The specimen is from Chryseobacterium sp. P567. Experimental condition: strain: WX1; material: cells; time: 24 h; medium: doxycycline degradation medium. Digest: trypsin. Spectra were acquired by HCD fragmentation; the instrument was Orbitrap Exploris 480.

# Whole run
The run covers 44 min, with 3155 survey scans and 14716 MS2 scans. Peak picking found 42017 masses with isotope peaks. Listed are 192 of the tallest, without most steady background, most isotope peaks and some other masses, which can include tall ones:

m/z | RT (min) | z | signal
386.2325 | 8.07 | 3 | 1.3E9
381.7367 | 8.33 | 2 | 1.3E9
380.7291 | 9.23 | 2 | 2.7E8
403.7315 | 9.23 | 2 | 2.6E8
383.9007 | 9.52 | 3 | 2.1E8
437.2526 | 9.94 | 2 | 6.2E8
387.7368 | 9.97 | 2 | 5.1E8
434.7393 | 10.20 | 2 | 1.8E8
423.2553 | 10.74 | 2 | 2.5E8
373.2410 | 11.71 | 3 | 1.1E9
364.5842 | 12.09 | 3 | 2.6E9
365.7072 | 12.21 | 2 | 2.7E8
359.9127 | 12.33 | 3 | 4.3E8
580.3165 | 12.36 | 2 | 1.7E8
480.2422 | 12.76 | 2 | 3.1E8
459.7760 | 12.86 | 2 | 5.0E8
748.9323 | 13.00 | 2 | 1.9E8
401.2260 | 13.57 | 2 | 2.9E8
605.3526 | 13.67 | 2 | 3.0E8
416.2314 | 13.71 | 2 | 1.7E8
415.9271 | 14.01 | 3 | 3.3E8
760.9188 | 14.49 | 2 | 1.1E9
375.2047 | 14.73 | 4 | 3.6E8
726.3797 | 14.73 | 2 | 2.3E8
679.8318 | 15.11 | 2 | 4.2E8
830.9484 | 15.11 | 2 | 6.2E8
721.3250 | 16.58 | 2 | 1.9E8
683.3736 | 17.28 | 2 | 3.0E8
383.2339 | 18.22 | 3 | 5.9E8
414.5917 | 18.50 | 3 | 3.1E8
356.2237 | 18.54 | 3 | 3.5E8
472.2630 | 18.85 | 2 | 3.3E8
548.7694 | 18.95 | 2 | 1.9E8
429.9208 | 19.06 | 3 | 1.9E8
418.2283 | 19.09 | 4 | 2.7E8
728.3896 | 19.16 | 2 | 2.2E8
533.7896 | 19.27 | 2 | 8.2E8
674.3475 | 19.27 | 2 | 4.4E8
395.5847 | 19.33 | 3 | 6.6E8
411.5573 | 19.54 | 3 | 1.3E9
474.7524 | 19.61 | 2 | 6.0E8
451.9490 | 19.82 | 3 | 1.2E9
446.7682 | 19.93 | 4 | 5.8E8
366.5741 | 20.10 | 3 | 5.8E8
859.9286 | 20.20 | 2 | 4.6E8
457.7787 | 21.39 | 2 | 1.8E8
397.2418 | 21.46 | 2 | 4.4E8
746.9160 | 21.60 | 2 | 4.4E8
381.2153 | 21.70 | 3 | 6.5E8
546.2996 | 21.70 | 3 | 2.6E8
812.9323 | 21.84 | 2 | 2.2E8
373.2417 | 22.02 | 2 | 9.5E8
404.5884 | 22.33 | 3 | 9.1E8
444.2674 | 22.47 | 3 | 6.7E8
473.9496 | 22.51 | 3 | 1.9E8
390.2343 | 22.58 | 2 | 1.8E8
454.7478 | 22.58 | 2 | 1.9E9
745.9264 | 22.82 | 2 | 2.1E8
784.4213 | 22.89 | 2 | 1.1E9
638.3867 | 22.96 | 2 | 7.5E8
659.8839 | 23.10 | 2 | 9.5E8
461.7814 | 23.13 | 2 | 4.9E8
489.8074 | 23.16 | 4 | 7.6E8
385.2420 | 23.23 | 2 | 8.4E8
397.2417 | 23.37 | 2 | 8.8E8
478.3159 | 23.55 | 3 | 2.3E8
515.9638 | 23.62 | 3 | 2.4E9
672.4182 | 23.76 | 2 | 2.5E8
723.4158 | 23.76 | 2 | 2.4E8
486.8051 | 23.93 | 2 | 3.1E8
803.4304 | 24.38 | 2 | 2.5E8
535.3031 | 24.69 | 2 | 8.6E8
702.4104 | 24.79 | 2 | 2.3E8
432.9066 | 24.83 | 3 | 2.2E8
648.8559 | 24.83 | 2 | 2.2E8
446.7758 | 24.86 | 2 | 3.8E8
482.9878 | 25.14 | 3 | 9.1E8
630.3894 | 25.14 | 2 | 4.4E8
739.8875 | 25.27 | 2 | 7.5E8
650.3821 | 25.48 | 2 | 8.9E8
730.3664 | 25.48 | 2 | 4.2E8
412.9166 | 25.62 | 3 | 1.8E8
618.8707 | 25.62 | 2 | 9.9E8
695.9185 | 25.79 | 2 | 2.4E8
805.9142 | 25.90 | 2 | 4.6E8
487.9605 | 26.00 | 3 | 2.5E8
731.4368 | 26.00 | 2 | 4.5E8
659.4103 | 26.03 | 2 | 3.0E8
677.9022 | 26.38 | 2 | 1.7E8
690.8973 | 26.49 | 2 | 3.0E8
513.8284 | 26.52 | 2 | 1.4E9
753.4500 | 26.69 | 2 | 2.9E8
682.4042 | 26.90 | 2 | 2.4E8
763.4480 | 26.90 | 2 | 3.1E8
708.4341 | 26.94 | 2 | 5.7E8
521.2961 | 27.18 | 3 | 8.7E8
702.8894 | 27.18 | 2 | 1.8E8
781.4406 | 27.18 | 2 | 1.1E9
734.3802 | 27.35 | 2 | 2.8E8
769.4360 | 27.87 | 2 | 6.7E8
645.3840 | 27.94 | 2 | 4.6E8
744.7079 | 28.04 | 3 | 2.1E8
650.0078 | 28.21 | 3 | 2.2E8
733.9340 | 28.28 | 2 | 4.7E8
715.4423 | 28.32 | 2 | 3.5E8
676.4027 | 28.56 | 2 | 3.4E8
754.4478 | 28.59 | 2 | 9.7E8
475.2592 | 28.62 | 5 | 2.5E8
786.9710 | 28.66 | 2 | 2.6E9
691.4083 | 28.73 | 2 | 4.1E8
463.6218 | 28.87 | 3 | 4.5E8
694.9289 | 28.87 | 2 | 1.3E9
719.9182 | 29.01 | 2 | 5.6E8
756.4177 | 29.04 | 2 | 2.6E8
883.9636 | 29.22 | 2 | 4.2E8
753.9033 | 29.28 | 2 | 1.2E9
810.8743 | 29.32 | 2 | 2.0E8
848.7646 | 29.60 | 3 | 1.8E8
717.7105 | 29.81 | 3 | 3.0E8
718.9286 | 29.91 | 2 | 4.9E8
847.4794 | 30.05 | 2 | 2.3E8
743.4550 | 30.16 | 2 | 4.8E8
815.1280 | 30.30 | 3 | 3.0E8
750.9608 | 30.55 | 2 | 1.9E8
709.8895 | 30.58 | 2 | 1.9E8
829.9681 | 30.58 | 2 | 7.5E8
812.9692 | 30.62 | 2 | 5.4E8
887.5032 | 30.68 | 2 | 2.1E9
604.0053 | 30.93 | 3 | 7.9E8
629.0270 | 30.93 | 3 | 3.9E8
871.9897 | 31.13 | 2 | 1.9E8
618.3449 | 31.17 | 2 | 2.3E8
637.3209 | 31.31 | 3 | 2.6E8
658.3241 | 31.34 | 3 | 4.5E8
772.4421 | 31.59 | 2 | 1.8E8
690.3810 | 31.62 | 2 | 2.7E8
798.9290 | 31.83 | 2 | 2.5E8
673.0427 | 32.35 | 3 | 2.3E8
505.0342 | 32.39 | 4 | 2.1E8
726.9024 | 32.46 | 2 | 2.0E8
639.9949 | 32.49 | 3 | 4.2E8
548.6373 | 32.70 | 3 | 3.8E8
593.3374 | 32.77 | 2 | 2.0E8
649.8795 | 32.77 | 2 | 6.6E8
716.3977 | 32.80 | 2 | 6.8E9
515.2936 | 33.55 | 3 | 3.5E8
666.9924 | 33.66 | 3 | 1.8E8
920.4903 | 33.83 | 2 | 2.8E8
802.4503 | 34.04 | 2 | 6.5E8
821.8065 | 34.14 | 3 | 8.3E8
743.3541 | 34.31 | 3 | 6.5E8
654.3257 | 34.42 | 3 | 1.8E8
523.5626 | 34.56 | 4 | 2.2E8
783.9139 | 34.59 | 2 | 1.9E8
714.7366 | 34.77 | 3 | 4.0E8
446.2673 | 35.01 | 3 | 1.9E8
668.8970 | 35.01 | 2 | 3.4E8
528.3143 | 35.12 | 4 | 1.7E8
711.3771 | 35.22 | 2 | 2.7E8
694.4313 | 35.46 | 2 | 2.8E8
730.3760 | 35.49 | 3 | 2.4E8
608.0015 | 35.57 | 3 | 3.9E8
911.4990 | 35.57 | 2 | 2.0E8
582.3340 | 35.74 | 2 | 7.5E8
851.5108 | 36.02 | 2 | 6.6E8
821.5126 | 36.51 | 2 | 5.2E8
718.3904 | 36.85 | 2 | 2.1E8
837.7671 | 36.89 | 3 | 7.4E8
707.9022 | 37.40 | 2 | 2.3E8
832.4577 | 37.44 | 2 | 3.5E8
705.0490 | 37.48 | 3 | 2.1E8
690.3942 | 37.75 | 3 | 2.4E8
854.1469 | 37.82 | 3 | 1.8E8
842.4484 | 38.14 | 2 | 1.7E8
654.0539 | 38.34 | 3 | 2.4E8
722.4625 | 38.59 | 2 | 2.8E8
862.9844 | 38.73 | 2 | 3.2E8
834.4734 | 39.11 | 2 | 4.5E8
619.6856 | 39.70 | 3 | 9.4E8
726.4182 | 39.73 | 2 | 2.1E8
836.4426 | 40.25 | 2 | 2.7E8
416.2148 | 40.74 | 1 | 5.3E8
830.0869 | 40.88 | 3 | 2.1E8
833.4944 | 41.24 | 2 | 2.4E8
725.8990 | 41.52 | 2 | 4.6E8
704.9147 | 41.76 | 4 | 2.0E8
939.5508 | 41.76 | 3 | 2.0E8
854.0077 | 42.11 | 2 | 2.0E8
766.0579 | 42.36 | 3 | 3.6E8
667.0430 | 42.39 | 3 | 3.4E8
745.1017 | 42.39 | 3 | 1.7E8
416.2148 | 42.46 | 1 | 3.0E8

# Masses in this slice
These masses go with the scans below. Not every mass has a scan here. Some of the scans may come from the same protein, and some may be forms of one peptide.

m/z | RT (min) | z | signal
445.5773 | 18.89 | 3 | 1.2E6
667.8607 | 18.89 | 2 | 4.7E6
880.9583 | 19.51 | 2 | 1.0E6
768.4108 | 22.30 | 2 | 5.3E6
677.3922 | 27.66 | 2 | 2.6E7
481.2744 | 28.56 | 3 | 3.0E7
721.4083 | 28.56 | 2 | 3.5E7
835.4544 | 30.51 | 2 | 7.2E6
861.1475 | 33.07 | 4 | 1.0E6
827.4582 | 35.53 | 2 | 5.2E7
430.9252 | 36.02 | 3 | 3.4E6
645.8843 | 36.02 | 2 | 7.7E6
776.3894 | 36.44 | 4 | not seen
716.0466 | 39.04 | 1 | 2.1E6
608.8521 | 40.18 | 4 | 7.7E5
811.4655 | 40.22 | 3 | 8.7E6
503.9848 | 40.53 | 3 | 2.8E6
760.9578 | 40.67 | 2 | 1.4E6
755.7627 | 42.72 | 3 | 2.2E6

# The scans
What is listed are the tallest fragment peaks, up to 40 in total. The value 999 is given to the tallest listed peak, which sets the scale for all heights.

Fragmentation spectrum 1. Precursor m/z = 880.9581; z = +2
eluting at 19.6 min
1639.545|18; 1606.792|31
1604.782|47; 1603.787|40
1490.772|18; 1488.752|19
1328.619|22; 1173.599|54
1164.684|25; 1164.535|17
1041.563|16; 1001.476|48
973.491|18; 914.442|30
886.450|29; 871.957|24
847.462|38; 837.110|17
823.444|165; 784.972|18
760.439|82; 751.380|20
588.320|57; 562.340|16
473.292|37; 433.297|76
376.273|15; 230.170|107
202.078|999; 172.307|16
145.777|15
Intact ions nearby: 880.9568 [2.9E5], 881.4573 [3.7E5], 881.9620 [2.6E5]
Marked peaks: 376.27 y1, 433.30 y2, 562.34 y3, 760.44 y5, 847.46 y6, 1173.60 y8, 823.44 y10(2+), 473.29 b2, 588.32 b3, 751.38 b4, 914.44 b5, 1001.48 b6, 1328.62 b9, 886.45 a5, 871.96 precursor-18(2+), 230.17 tag ion
Peptide matches:
* DK[+229.1629]DYYSPTEGK[+229.1629] (99%)

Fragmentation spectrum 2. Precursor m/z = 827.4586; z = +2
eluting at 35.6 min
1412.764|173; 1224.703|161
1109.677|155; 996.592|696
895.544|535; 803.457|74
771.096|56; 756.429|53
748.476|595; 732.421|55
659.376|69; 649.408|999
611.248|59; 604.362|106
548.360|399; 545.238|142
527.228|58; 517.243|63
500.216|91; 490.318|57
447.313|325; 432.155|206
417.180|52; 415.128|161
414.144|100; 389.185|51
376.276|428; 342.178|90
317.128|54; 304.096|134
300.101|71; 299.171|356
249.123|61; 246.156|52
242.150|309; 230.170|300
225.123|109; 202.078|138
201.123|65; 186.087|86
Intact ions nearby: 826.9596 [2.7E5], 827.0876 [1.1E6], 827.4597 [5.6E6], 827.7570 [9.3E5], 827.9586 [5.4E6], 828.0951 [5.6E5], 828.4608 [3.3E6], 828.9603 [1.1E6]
Marked peaks: 376.28 y1, 447.31 y2, 548.36 y3, 649.41 y4, 748.48 y5, 895.54 y6, 996.59 y7, 1109.68 y8, 1224.70 y9, 1412.76 y11, 242.15 b2, 299.17 b3, 545.24 b5, 225.12 b2-17, 527.23 b5-18, 517.24 a5, 186.09 QG internal, 201.12 VT internal, 249.12 TF internal, 304.10 GMD internal, 317.13 QGM internal, 417.18 GMDI internal, 432.16 QGMD internal, 230.17 tag ion
Peptide matches:
* IQGMDITFVTTAK[+229.1629] (99%)

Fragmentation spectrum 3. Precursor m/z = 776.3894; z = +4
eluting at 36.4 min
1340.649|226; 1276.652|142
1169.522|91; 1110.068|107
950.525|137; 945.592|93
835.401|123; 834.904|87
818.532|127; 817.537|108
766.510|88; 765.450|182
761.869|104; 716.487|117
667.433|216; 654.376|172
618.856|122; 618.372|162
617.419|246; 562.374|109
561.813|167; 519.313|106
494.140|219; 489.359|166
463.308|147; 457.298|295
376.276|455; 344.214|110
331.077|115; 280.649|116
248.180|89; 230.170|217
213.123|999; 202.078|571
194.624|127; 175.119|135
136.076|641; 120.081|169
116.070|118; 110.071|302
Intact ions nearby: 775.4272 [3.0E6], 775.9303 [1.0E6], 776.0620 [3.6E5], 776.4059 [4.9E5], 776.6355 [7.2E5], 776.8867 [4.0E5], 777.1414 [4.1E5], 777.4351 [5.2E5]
Marked peaks: 175.12 y1, 194.62 y3(2+), 280.65 y5(2+), 834.90 y14(2+), 344.21 b1, 457.30 b2, 667.43 b4, 766.51 b5, 110.07 imm H, 120.08 imm F, 136.08 imm Y, 230.17 tag ion, 835.40 y14(2+) iso1
Peptide matches:
* [+229.1629]-NIPLVTDEGEHFLYVDEVQDGDGRR (90%)

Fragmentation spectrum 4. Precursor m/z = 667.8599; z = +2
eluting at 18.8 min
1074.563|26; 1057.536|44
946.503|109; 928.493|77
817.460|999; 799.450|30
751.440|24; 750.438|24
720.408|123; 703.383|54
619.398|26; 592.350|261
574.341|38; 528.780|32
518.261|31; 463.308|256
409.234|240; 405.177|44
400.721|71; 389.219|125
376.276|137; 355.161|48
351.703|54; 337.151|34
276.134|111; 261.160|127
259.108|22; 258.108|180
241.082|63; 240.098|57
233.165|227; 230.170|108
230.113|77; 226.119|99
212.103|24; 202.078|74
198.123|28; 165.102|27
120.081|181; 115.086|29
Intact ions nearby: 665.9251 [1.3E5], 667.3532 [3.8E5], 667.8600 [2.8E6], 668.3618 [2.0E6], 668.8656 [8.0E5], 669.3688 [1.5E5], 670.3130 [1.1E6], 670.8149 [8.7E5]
Marked peaks: 376.28 y1, 463.31 y2, 592.35 y3, 720.41 y4, 817.46 y5, 409.23 y5(2+), 946.50 y6, 1074.56 y7, 261.16 b2, 389.22 b3, 518.26 b4, 574.34 y3-18, 703.38 y4-17, 351.70 y4-18(2+), 799.45 y5-18, 400.72 y5-17(2+), 928.49 y6-18, 1057.54 y7-17, 528.78 y7-18(2+), 233.17 a2, 198.12 PQ-28 internal, 226.12 PQ internal, 230.11 QE-28 internal, 240.10 QE-18 internal, 258.11 QE internal, 276.13 FQ internal, 337.15 QEP-18 internal, 355.16 QEP internal, 405.18 FQE internal, 120.08 imm F, 230.17 tag ion
Peptide matches:
* LFQEPQESK[+229.1629] (99%)

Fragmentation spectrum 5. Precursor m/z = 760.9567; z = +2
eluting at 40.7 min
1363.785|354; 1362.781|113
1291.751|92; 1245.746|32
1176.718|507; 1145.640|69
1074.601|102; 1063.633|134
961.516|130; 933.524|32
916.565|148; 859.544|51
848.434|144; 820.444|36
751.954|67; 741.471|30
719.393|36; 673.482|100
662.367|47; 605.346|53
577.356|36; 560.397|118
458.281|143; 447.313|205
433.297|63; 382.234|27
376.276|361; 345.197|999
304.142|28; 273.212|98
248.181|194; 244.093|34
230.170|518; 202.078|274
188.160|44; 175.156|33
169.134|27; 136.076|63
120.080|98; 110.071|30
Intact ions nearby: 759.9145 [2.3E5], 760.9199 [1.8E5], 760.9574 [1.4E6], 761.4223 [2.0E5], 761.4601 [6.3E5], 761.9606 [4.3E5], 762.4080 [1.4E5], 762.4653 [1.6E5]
Marked peaks: 376.28 y1, 447.31 y2, 560.40 y3, 673.48 y4, 859.54 y6, 916.57 y7, 1063.63 y8, 1176.72 y9, 345.20 b1, 458.28 b2, 605.35 b3, 662.37 b4, 719.39 b5, 848.43 b6, 961.52 b7, 1074.60 b8, 1145.64 b9, 577.36 a3, 820.44 a6, 933.52 a7, 751.95 precursor-18(2+), 244.09 GGE internal, 120.08 imm F, 230.17 tag ion
Peptide matches:
* [+229.1629]-N[+0.9840]LFGGELLAK[+229.1629] (99%)

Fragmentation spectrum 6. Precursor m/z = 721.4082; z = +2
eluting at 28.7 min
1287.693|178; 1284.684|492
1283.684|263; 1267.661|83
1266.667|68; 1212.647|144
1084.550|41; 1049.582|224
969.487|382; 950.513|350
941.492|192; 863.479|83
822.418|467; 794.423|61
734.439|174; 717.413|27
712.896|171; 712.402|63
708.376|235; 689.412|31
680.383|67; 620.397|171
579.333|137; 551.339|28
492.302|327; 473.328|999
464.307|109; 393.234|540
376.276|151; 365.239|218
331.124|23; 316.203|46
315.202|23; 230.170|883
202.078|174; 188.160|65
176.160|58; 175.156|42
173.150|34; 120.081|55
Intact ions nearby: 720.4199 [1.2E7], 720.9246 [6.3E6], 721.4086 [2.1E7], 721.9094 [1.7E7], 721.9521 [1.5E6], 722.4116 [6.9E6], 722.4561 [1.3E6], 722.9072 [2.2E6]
Marked peaks: 376.28 y1, 473.33 y2, 620.40 y3, 734.44 y4, 863.48 y5, 950.51 y6, 1049.58 y7, 393.23 b1, 492.30 b2, 579.33 b3, 708.38 b4, 822.42 b5, 969.49 b6, 717.41 y4-17, 365.24 a1, 464.31 a2, 551.34 a3, 680.38 a4, 794.42 a5, 941.49 a6, 712.40 precursor-18(2+), 712.90 precursor-17(2+), 331.12 SEN internal, 120.08 imm F, 230.17 tag ion
Peptide matches:
* [+229.1629]-YVSENFPK[+229.1629] (99%)

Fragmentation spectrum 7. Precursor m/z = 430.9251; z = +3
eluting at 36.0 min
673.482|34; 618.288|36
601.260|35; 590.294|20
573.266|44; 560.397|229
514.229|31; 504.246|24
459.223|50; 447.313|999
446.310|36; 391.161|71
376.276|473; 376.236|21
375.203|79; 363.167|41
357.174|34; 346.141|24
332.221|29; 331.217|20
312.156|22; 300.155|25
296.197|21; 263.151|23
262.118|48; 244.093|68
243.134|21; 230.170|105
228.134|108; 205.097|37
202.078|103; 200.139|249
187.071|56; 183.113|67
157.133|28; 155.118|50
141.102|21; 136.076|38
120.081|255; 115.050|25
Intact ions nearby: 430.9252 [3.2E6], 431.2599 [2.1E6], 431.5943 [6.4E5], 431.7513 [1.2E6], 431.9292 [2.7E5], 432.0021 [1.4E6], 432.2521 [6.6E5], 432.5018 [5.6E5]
Compared with scan 5, the neutral mass is about 230.15 Da lighter. The peaks in common include that scan's y1, y2, y3 and y4. Moved by the same mass: scan 5's b2 to 228.13, b3 to 375.20, b6 to 618.29.
Marked peaks: 376.28 y1, 447.31 y2, 560.40 y3, 673.48 y4, 228.13 b2, 375.20 b3, 618.29 b6, 601.26 b6-17, 200.14 a2, 590.29 a6, 115.05 GG internal, 187.07 GE internal, 205.10 FG internal, 243.13 EL internal, 244.09 GGE internal, 262.12 FGG internal, 300.16 GEL internal, 357.17 GGEL internal, 391.16 FGGE internal, 120.08 imm F, 230.17 tag ion
Peptide matches:
* NLFGGELLAK[+229.1629] (99%)

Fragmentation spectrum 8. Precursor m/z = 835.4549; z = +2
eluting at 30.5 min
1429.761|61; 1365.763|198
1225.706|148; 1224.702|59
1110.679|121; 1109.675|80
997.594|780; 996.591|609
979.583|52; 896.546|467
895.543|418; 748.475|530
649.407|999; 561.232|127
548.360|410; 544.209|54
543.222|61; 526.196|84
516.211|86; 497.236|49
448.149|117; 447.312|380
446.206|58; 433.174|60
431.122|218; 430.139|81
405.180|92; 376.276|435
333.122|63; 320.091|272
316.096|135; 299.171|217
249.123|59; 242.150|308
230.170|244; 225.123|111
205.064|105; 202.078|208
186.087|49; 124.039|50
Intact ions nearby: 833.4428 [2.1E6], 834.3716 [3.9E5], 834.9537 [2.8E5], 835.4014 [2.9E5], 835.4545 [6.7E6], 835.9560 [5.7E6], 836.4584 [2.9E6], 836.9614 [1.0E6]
Relative to scan 2, the neutral mass is about 15.99 Da heavier. The peaks in common include scan 2's y2, y3, y4, y5, y6, y7, y8 and y9. Shifted by that mass: scan 2's b5 to 561.23.
Marked peaks: 376.28 y1, 447.31 y2, 548.36 y3, 649.41 y4, 748.48 y5, 895.54 y6, 996.59 y7, 1109.68 y8, 1224.70 y9, 242.15 b2, 299.17 b3, 446.21 b4, 561.23 b5, 225.12 b2-17, 497.24 b5-64, 543.22 b5-18, 544.21 b5-17, 186.09 QG internal, 205.06 GM[+15.9949] internal, 249.12 TF internal, 320.09 GM[+15.9949]D internal, 333.12 QGM[+15.9949] internal, 433.17 GM[+15.9949]DI internal, 448.15 QGM[+15.9949]D internal, 230.17 tag ion, 896.55 y6 iso1
Peptide matches:
* IQGM[+15.9949]DITFVTTAK[+229.1629] (99%)

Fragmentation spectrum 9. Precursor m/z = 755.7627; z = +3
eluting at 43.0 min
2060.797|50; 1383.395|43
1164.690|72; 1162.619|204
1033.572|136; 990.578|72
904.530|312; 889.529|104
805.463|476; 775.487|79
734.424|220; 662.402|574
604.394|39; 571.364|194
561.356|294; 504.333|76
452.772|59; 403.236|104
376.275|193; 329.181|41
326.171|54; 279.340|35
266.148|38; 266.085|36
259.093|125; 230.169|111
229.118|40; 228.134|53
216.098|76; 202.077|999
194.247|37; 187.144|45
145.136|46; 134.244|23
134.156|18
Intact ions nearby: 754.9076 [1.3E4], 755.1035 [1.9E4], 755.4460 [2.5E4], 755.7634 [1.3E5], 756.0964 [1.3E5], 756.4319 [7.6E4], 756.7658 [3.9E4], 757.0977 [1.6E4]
Marked peaks: 376.28 y1, 504.33 y2, 561.36 y3, 662.40 y4, 775.49 y5, 889.53 y6, 990.58 y7, 571.36 b3, 734.42 b4, 805.46 b5, 904.53 b6, 1033.57 b7, 1162.62 b8, 216.10 TN internal, 228.13 NI internal, 229.12 ID internal, 259.09 EE internal, 329.18 LTN internal, 230.17 tag ion
Peptide matches:
* [+229.1629]-IIDYAVEELTNITGQK[+229.1629] (99%)

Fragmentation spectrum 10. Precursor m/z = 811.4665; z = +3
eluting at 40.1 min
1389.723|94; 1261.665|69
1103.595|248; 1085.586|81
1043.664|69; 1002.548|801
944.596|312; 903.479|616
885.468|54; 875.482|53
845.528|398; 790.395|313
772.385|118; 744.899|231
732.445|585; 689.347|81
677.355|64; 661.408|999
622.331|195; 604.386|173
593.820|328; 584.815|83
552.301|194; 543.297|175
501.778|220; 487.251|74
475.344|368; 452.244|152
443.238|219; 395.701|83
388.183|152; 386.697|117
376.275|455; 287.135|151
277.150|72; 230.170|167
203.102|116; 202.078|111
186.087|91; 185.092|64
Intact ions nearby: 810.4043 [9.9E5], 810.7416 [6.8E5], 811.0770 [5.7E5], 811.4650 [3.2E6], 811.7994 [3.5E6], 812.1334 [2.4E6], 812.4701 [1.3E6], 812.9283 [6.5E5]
Marked peaks: 376.28 y1, 475.34 y2, 604.39 y3, 661.41 y4, 732.45 y5, 845.53 y6, 944.60 y7, 1043.66 y8, 689.35 b4, 790.40 b5, 903.48 b6, 1002.55 b7, 1103.60 b8, 1261.67 b10, 1389.72 b11, 772.39 b5-18, 885.47 b6-18, 1085.59 b8-18, 875.48 a6, 185.09 TT-18 internal, 186.09 GQ internal, 203.10 TT internal, 287.14 TGQ internal, 388.18 TTGQ internal, 230.17 tag ion
Peptide matches:
* [+229.1629]-VAC[+57.0215]ETLVTTGQVVLAGEVK[+229.1629] (99%)

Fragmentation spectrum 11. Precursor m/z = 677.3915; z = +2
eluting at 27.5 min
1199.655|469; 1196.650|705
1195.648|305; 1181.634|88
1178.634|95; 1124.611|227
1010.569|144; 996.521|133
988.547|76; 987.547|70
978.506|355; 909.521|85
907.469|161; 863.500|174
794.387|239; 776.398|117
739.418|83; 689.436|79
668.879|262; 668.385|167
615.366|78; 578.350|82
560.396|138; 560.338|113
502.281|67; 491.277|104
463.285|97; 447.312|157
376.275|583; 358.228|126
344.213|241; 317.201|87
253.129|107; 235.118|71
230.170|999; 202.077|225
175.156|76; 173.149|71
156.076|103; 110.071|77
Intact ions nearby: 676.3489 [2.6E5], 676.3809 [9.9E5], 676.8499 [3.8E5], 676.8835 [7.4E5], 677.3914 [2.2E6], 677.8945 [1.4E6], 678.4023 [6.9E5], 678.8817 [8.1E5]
Marked peaks: 376.28 y1, 739.42 y4, 909.52 y6, 317.20 b1, 502.28 b3, 615.37 b4, 978.51 b7, 668.39 precursor-18(2+), 668.88 precursor-17(2+), 230.17 tag ion
Peptide matches:
* [+229.1629]-SQGLTFDK[+229.1629] (95%)
Likely interfering peptide: [+229.1629]-NFSSELAK[+229.1629]/2 at m/z 677.39, with 447.31 y2, 560.40 y3, 689.44 y4, 794.39 b5, 863.50 y6, 907.47 b6, 1010.57 y7

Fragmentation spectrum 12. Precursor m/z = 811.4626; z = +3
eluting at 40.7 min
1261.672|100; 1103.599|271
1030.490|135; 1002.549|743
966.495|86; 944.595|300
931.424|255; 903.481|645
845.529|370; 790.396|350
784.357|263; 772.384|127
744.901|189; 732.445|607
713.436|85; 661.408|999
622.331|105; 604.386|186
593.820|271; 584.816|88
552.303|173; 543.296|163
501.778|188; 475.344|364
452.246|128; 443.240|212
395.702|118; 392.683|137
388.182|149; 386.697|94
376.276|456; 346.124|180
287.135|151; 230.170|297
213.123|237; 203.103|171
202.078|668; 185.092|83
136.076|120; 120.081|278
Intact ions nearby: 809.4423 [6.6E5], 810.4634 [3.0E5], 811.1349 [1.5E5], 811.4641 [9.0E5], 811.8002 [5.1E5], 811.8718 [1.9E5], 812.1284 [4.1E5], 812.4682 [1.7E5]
Same precursor as scan 10. Recurring here: that scan's b10, y1, y2, y3, y4, y5, y6 and y7.
Marked peaks: 376.28 y1, 475.34 y2, 604.39 y3, 661.41 y4, 732.45 y5, 845.53 y6, 944.60 y7, 790.40 b5, 903.48 b6, 1002.55 b7, 1103.60 b8, 1261.67 b10, 772.38 b5-18, 185.09 TT-18 internal, 203.10 TT internal, 287.14 TGQ internal, 388.18 TTGQ internal, 230.17 tag ion
Peptide matches:
* [+229.1629]-VAC[+57.0215]ETLVTTGQVVLAGEVK[+229.1629] (99%)

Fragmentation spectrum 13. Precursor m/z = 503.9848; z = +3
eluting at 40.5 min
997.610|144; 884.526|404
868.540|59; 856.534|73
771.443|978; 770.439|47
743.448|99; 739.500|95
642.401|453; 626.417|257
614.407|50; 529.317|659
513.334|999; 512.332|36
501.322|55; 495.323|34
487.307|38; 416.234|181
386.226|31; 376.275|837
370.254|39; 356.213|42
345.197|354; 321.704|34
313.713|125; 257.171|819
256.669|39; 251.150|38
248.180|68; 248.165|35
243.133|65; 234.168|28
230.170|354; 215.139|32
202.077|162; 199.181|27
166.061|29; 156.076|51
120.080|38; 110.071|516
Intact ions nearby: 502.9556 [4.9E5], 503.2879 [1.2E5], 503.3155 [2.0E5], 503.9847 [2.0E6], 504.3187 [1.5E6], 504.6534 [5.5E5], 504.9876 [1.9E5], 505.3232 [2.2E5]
Marked peaks: 376.28 y1, 513.33 y2, 257.17 y2(2+), 626.42 y3, 313.71 y3(2+), 739.50 y4, 370.25 y4(2+), 868.54 y5, 345.20 b1, 416.23 b2, 529.32 b3, 642.40 b4, 771.44 b5, 884.53 b6, 997.61 b7, 495.32 y2-18, 501.32 a3, 614.41 a4, 743.45 a5, 856.53 a6, 215.14 IE-28 internal, 243.13 IE internal, 251.15 LH internal, 110.07 imm H, 230.17 tag ion
Peptide matches:
* [+229.1629]-N[+0.9840]AIIELLHK[+229.1629] (99%)

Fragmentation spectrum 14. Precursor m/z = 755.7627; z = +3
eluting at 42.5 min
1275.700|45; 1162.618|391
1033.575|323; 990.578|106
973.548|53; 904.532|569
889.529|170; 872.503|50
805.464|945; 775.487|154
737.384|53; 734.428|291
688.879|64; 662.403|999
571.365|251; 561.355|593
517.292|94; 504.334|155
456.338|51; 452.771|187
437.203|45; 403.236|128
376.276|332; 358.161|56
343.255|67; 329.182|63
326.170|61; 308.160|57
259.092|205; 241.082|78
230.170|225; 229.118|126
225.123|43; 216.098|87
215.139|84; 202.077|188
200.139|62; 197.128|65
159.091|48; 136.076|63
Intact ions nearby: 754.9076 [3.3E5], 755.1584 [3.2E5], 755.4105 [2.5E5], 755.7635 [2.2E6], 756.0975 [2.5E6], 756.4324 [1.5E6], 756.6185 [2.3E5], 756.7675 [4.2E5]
The same precursor as scan 9. The peaks in common include that scan's b8, y1, y2, y3, y4, y5, y6 and y7.
Marked peaks: 376.28 y1, 504.33 y2, 561.36 y3, 662.40 y4, 775.49 y5, 889.53 y6, 990.58 y7, 343.26 b1, 456.34 b2, 571.37 b3, 734.43 b4, 805.46 b5, 904.53 b6, 1033.58 b7, 1162.62 b8, 1275.70 b9, 872.50 y6-17, 973.55 y7-17, 197.13 LT-18 internal, 215.14 LT internal, 216.10 TN internal, 229.12 ID internal, 241.08 EE-18 internal, 259.09 EE internal, 329.18 LTN internal, 358.16 VEE internal, 136.08 imm Y, 230.17 tag ion
Peptide matches:
* [+229.1629]-IIDYAVEELTNITGQK[+229.1629] (99%)

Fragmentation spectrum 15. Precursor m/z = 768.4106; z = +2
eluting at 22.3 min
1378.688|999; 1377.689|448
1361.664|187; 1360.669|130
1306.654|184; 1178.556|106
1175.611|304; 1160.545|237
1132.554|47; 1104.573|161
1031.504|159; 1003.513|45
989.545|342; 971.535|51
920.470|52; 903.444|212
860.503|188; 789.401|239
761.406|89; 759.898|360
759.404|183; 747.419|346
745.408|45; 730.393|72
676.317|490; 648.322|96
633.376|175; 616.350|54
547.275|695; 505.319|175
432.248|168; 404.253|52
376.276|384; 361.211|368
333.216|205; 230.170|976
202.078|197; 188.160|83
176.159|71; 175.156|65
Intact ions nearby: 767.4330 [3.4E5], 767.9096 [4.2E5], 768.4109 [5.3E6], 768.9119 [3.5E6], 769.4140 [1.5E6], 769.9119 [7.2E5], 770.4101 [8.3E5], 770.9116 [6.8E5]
Marked peaks: 376.28 y1, 505.32 y2, 633.38 y3, 747.42 y4, 860.50 y5, 989.55 y6, 1104.57 y7, 1175.61 y8, 361.21 b1, 432.25 b2, 547.28 b3, 676.32 b4, 789.40 b5, 903.44 b6, 1031.50 b7, 1160.55 b8, 616.35 y3-17, 730.39 y4-17, 971.54 y6-18, 333.22 a1, 404.25 a2, 648.32 a4, 761.41 a5, 1003.51 a7, 1132.55 a8, 759.40 precursor-18(2+), 759.90 precursor-17(2+), 230.17 tag ion
Peptide matches:
* [+229.1629]-MADEINQEK[+229.1629] (99%)

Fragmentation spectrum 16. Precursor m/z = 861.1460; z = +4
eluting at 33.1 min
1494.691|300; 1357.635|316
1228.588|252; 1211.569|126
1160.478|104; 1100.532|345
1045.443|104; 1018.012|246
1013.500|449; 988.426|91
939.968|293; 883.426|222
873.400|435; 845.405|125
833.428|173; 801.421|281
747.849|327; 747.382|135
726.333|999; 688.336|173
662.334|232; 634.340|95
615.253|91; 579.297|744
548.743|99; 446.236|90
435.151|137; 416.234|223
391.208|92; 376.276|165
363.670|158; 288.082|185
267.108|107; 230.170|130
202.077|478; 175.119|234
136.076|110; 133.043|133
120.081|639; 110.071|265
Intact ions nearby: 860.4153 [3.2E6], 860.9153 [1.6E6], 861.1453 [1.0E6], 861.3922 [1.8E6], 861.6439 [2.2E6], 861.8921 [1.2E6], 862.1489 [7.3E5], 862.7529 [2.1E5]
Marked peaks: 175.12 y1, 446.24 y4, 688.34 y6, 801.42 y7, 1013.50 y9, 1100.53 y10, 1228.59 y11, 1357.64 y12, 1494.69 y13, 747.85 y13(2+), 883.43 y16(2+), 939.97 y17(2+), 1018.01 y19(2+), 416.23 b2, 579.30 b3, 726.33 b4, 873.40 b5, 988.43 b6, 1045.44 b7, 1160.48 b8, 1211.57 y11-17, 662.33 b4-64, 845.41 a5, 267.11 HE internal, 288.08 N[+0.9840]GD internal, 435.15 FN[+0.9840]GD internal, 110.07 imm H, 120.08 imm F, 133.04 imm C(cam), 136.08 imm Y, 230.17 tag ion
Peptide matches:
* [+229.1629]-GEYM[+15.9949]FN[+0.9840]GDSC[+57.0215]GVISAIHEQSPDINQGVDR (98%)

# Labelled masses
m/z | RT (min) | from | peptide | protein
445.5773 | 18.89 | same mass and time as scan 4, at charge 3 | LFQEPQESK[+229.1629] | Acyl-CoA thioesterase (A0A411DNX0)
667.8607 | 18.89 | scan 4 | LFQEPQESK[+229.1629] | Acyl-CoA thioesterase (A0A411DNX0)
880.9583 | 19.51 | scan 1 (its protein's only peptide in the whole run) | DK[+229.1629]DYYSPTEGK[+229.1629] | Polysaccharide deacetylase (A0A0N1KRF7) (rests on one peptide)
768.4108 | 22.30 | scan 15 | [+229.1629]-MADEINQEK[+229.1629] | AAA family ATPase (A0A411DK85)
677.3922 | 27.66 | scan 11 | [+229.1629]-SQGLTFDK[+229.1629] | AAA family ATPase (A0A411DK85)
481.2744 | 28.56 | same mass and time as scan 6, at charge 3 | [+229.1629]-YVSENFPK[+229.1629] | Type VI secretion system baseplate subunit TssF (A0A411DIB3)
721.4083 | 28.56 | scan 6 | [+229.1629]-YVSENFPK[+229.1629] | Type VI secretion system baseplate subunit TssF (A0A411DIB3)
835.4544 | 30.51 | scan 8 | IQGM[+15.9949]DITFVTTAK[+229.1629] | rplE
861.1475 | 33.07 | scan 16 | [+229.1629]-GEYM[+15.9949]FN[+0.9840]GDSC[+57.0215]GVISAIHEQSPDINQGVDR | metK
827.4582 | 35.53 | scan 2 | IQGMDITFVTTAK[+229.1629] | rplE
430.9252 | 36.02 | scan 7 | NLFGGELLAK[+229.1629] | Acyl-CoA thioesterase (A0A411DNX0)
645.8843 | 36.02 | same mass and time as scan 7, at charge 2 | NLFGGELLAK[+229.1629] | Acyl-CoA thioesterase (A0A411DNX0)
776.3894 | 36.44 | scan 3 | [+229.1629]-NIPLVTDEGEHFLYVDEVQDGDGRR | Type VI secretion system baseplate subunit TssF (A0A411DIB3)
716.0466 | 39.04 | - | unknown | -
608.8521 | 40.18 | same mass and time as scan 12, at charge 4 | [+229.1629]-VAC[+57.0215]ETLVTTGQVVLAGEVK[+229.1629] | metK
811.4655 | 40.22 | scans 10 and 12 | [+229.1629]-VAC[+57.0215]ETLVTTGQVVLAGEVK[+229.1629] | metK
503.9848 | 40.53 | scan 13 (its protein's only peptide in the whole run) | [+229.1629]-N[+0.9840]AIIELLHK[+229.1629] | DUF4760 domain-containing protein (A0A411DTC2) (rests on one peptide)
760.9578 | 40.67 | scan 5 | [+229.1629]-N[+0.9840]LFGGELLAK[+229.1629] | Acyl-CoA thioesterase (A0A411DNX0)
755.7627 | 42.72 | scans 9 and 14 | [+229.1629]-IIDYAVEELTNITGQK[+229.1629] | rplE

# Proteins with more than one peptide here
- Scans 2, 8, 9 and 14: 2 peptides of Large ribosomal subunit protein uL5 (rplE, A0A411DNG2, Chryseobacterium indologenes). These scans cover residues 52-67 and 152-164 of its 183 residues.
- Scans 3 and 6: 2 peptides of Type VI secretion system baseplate subunit TssF (EU348_02690, A0A411DIB3, Chryseobacterium indologenes). These scans cover residues 180-187 and 347-371 of its 627 residues.
- Scans 4, 5 and 7: 2 peptides of Acyl-CoA thioesterase (EU348_13110, A0A411DNX0, Chryseobacterium indologenes). These scans cover residues 28-37 and 168-176 of its 180 residues.
- Scans 10, 12 and 16: 2 peptides of S-adenosylmethionine synthase (metK, A0A411DNV9, Chryseobacterium indologenes). These scans cover residues 39-57 and 80-108 of its 426 residues.
- Scans 11 and 15: 2 peptides of AAA family ATPase (EU348_05970, A0A411DK85, Chryseobacterium indologenes). These scans cover residues 242-250 and 372-379 of its 708 residues.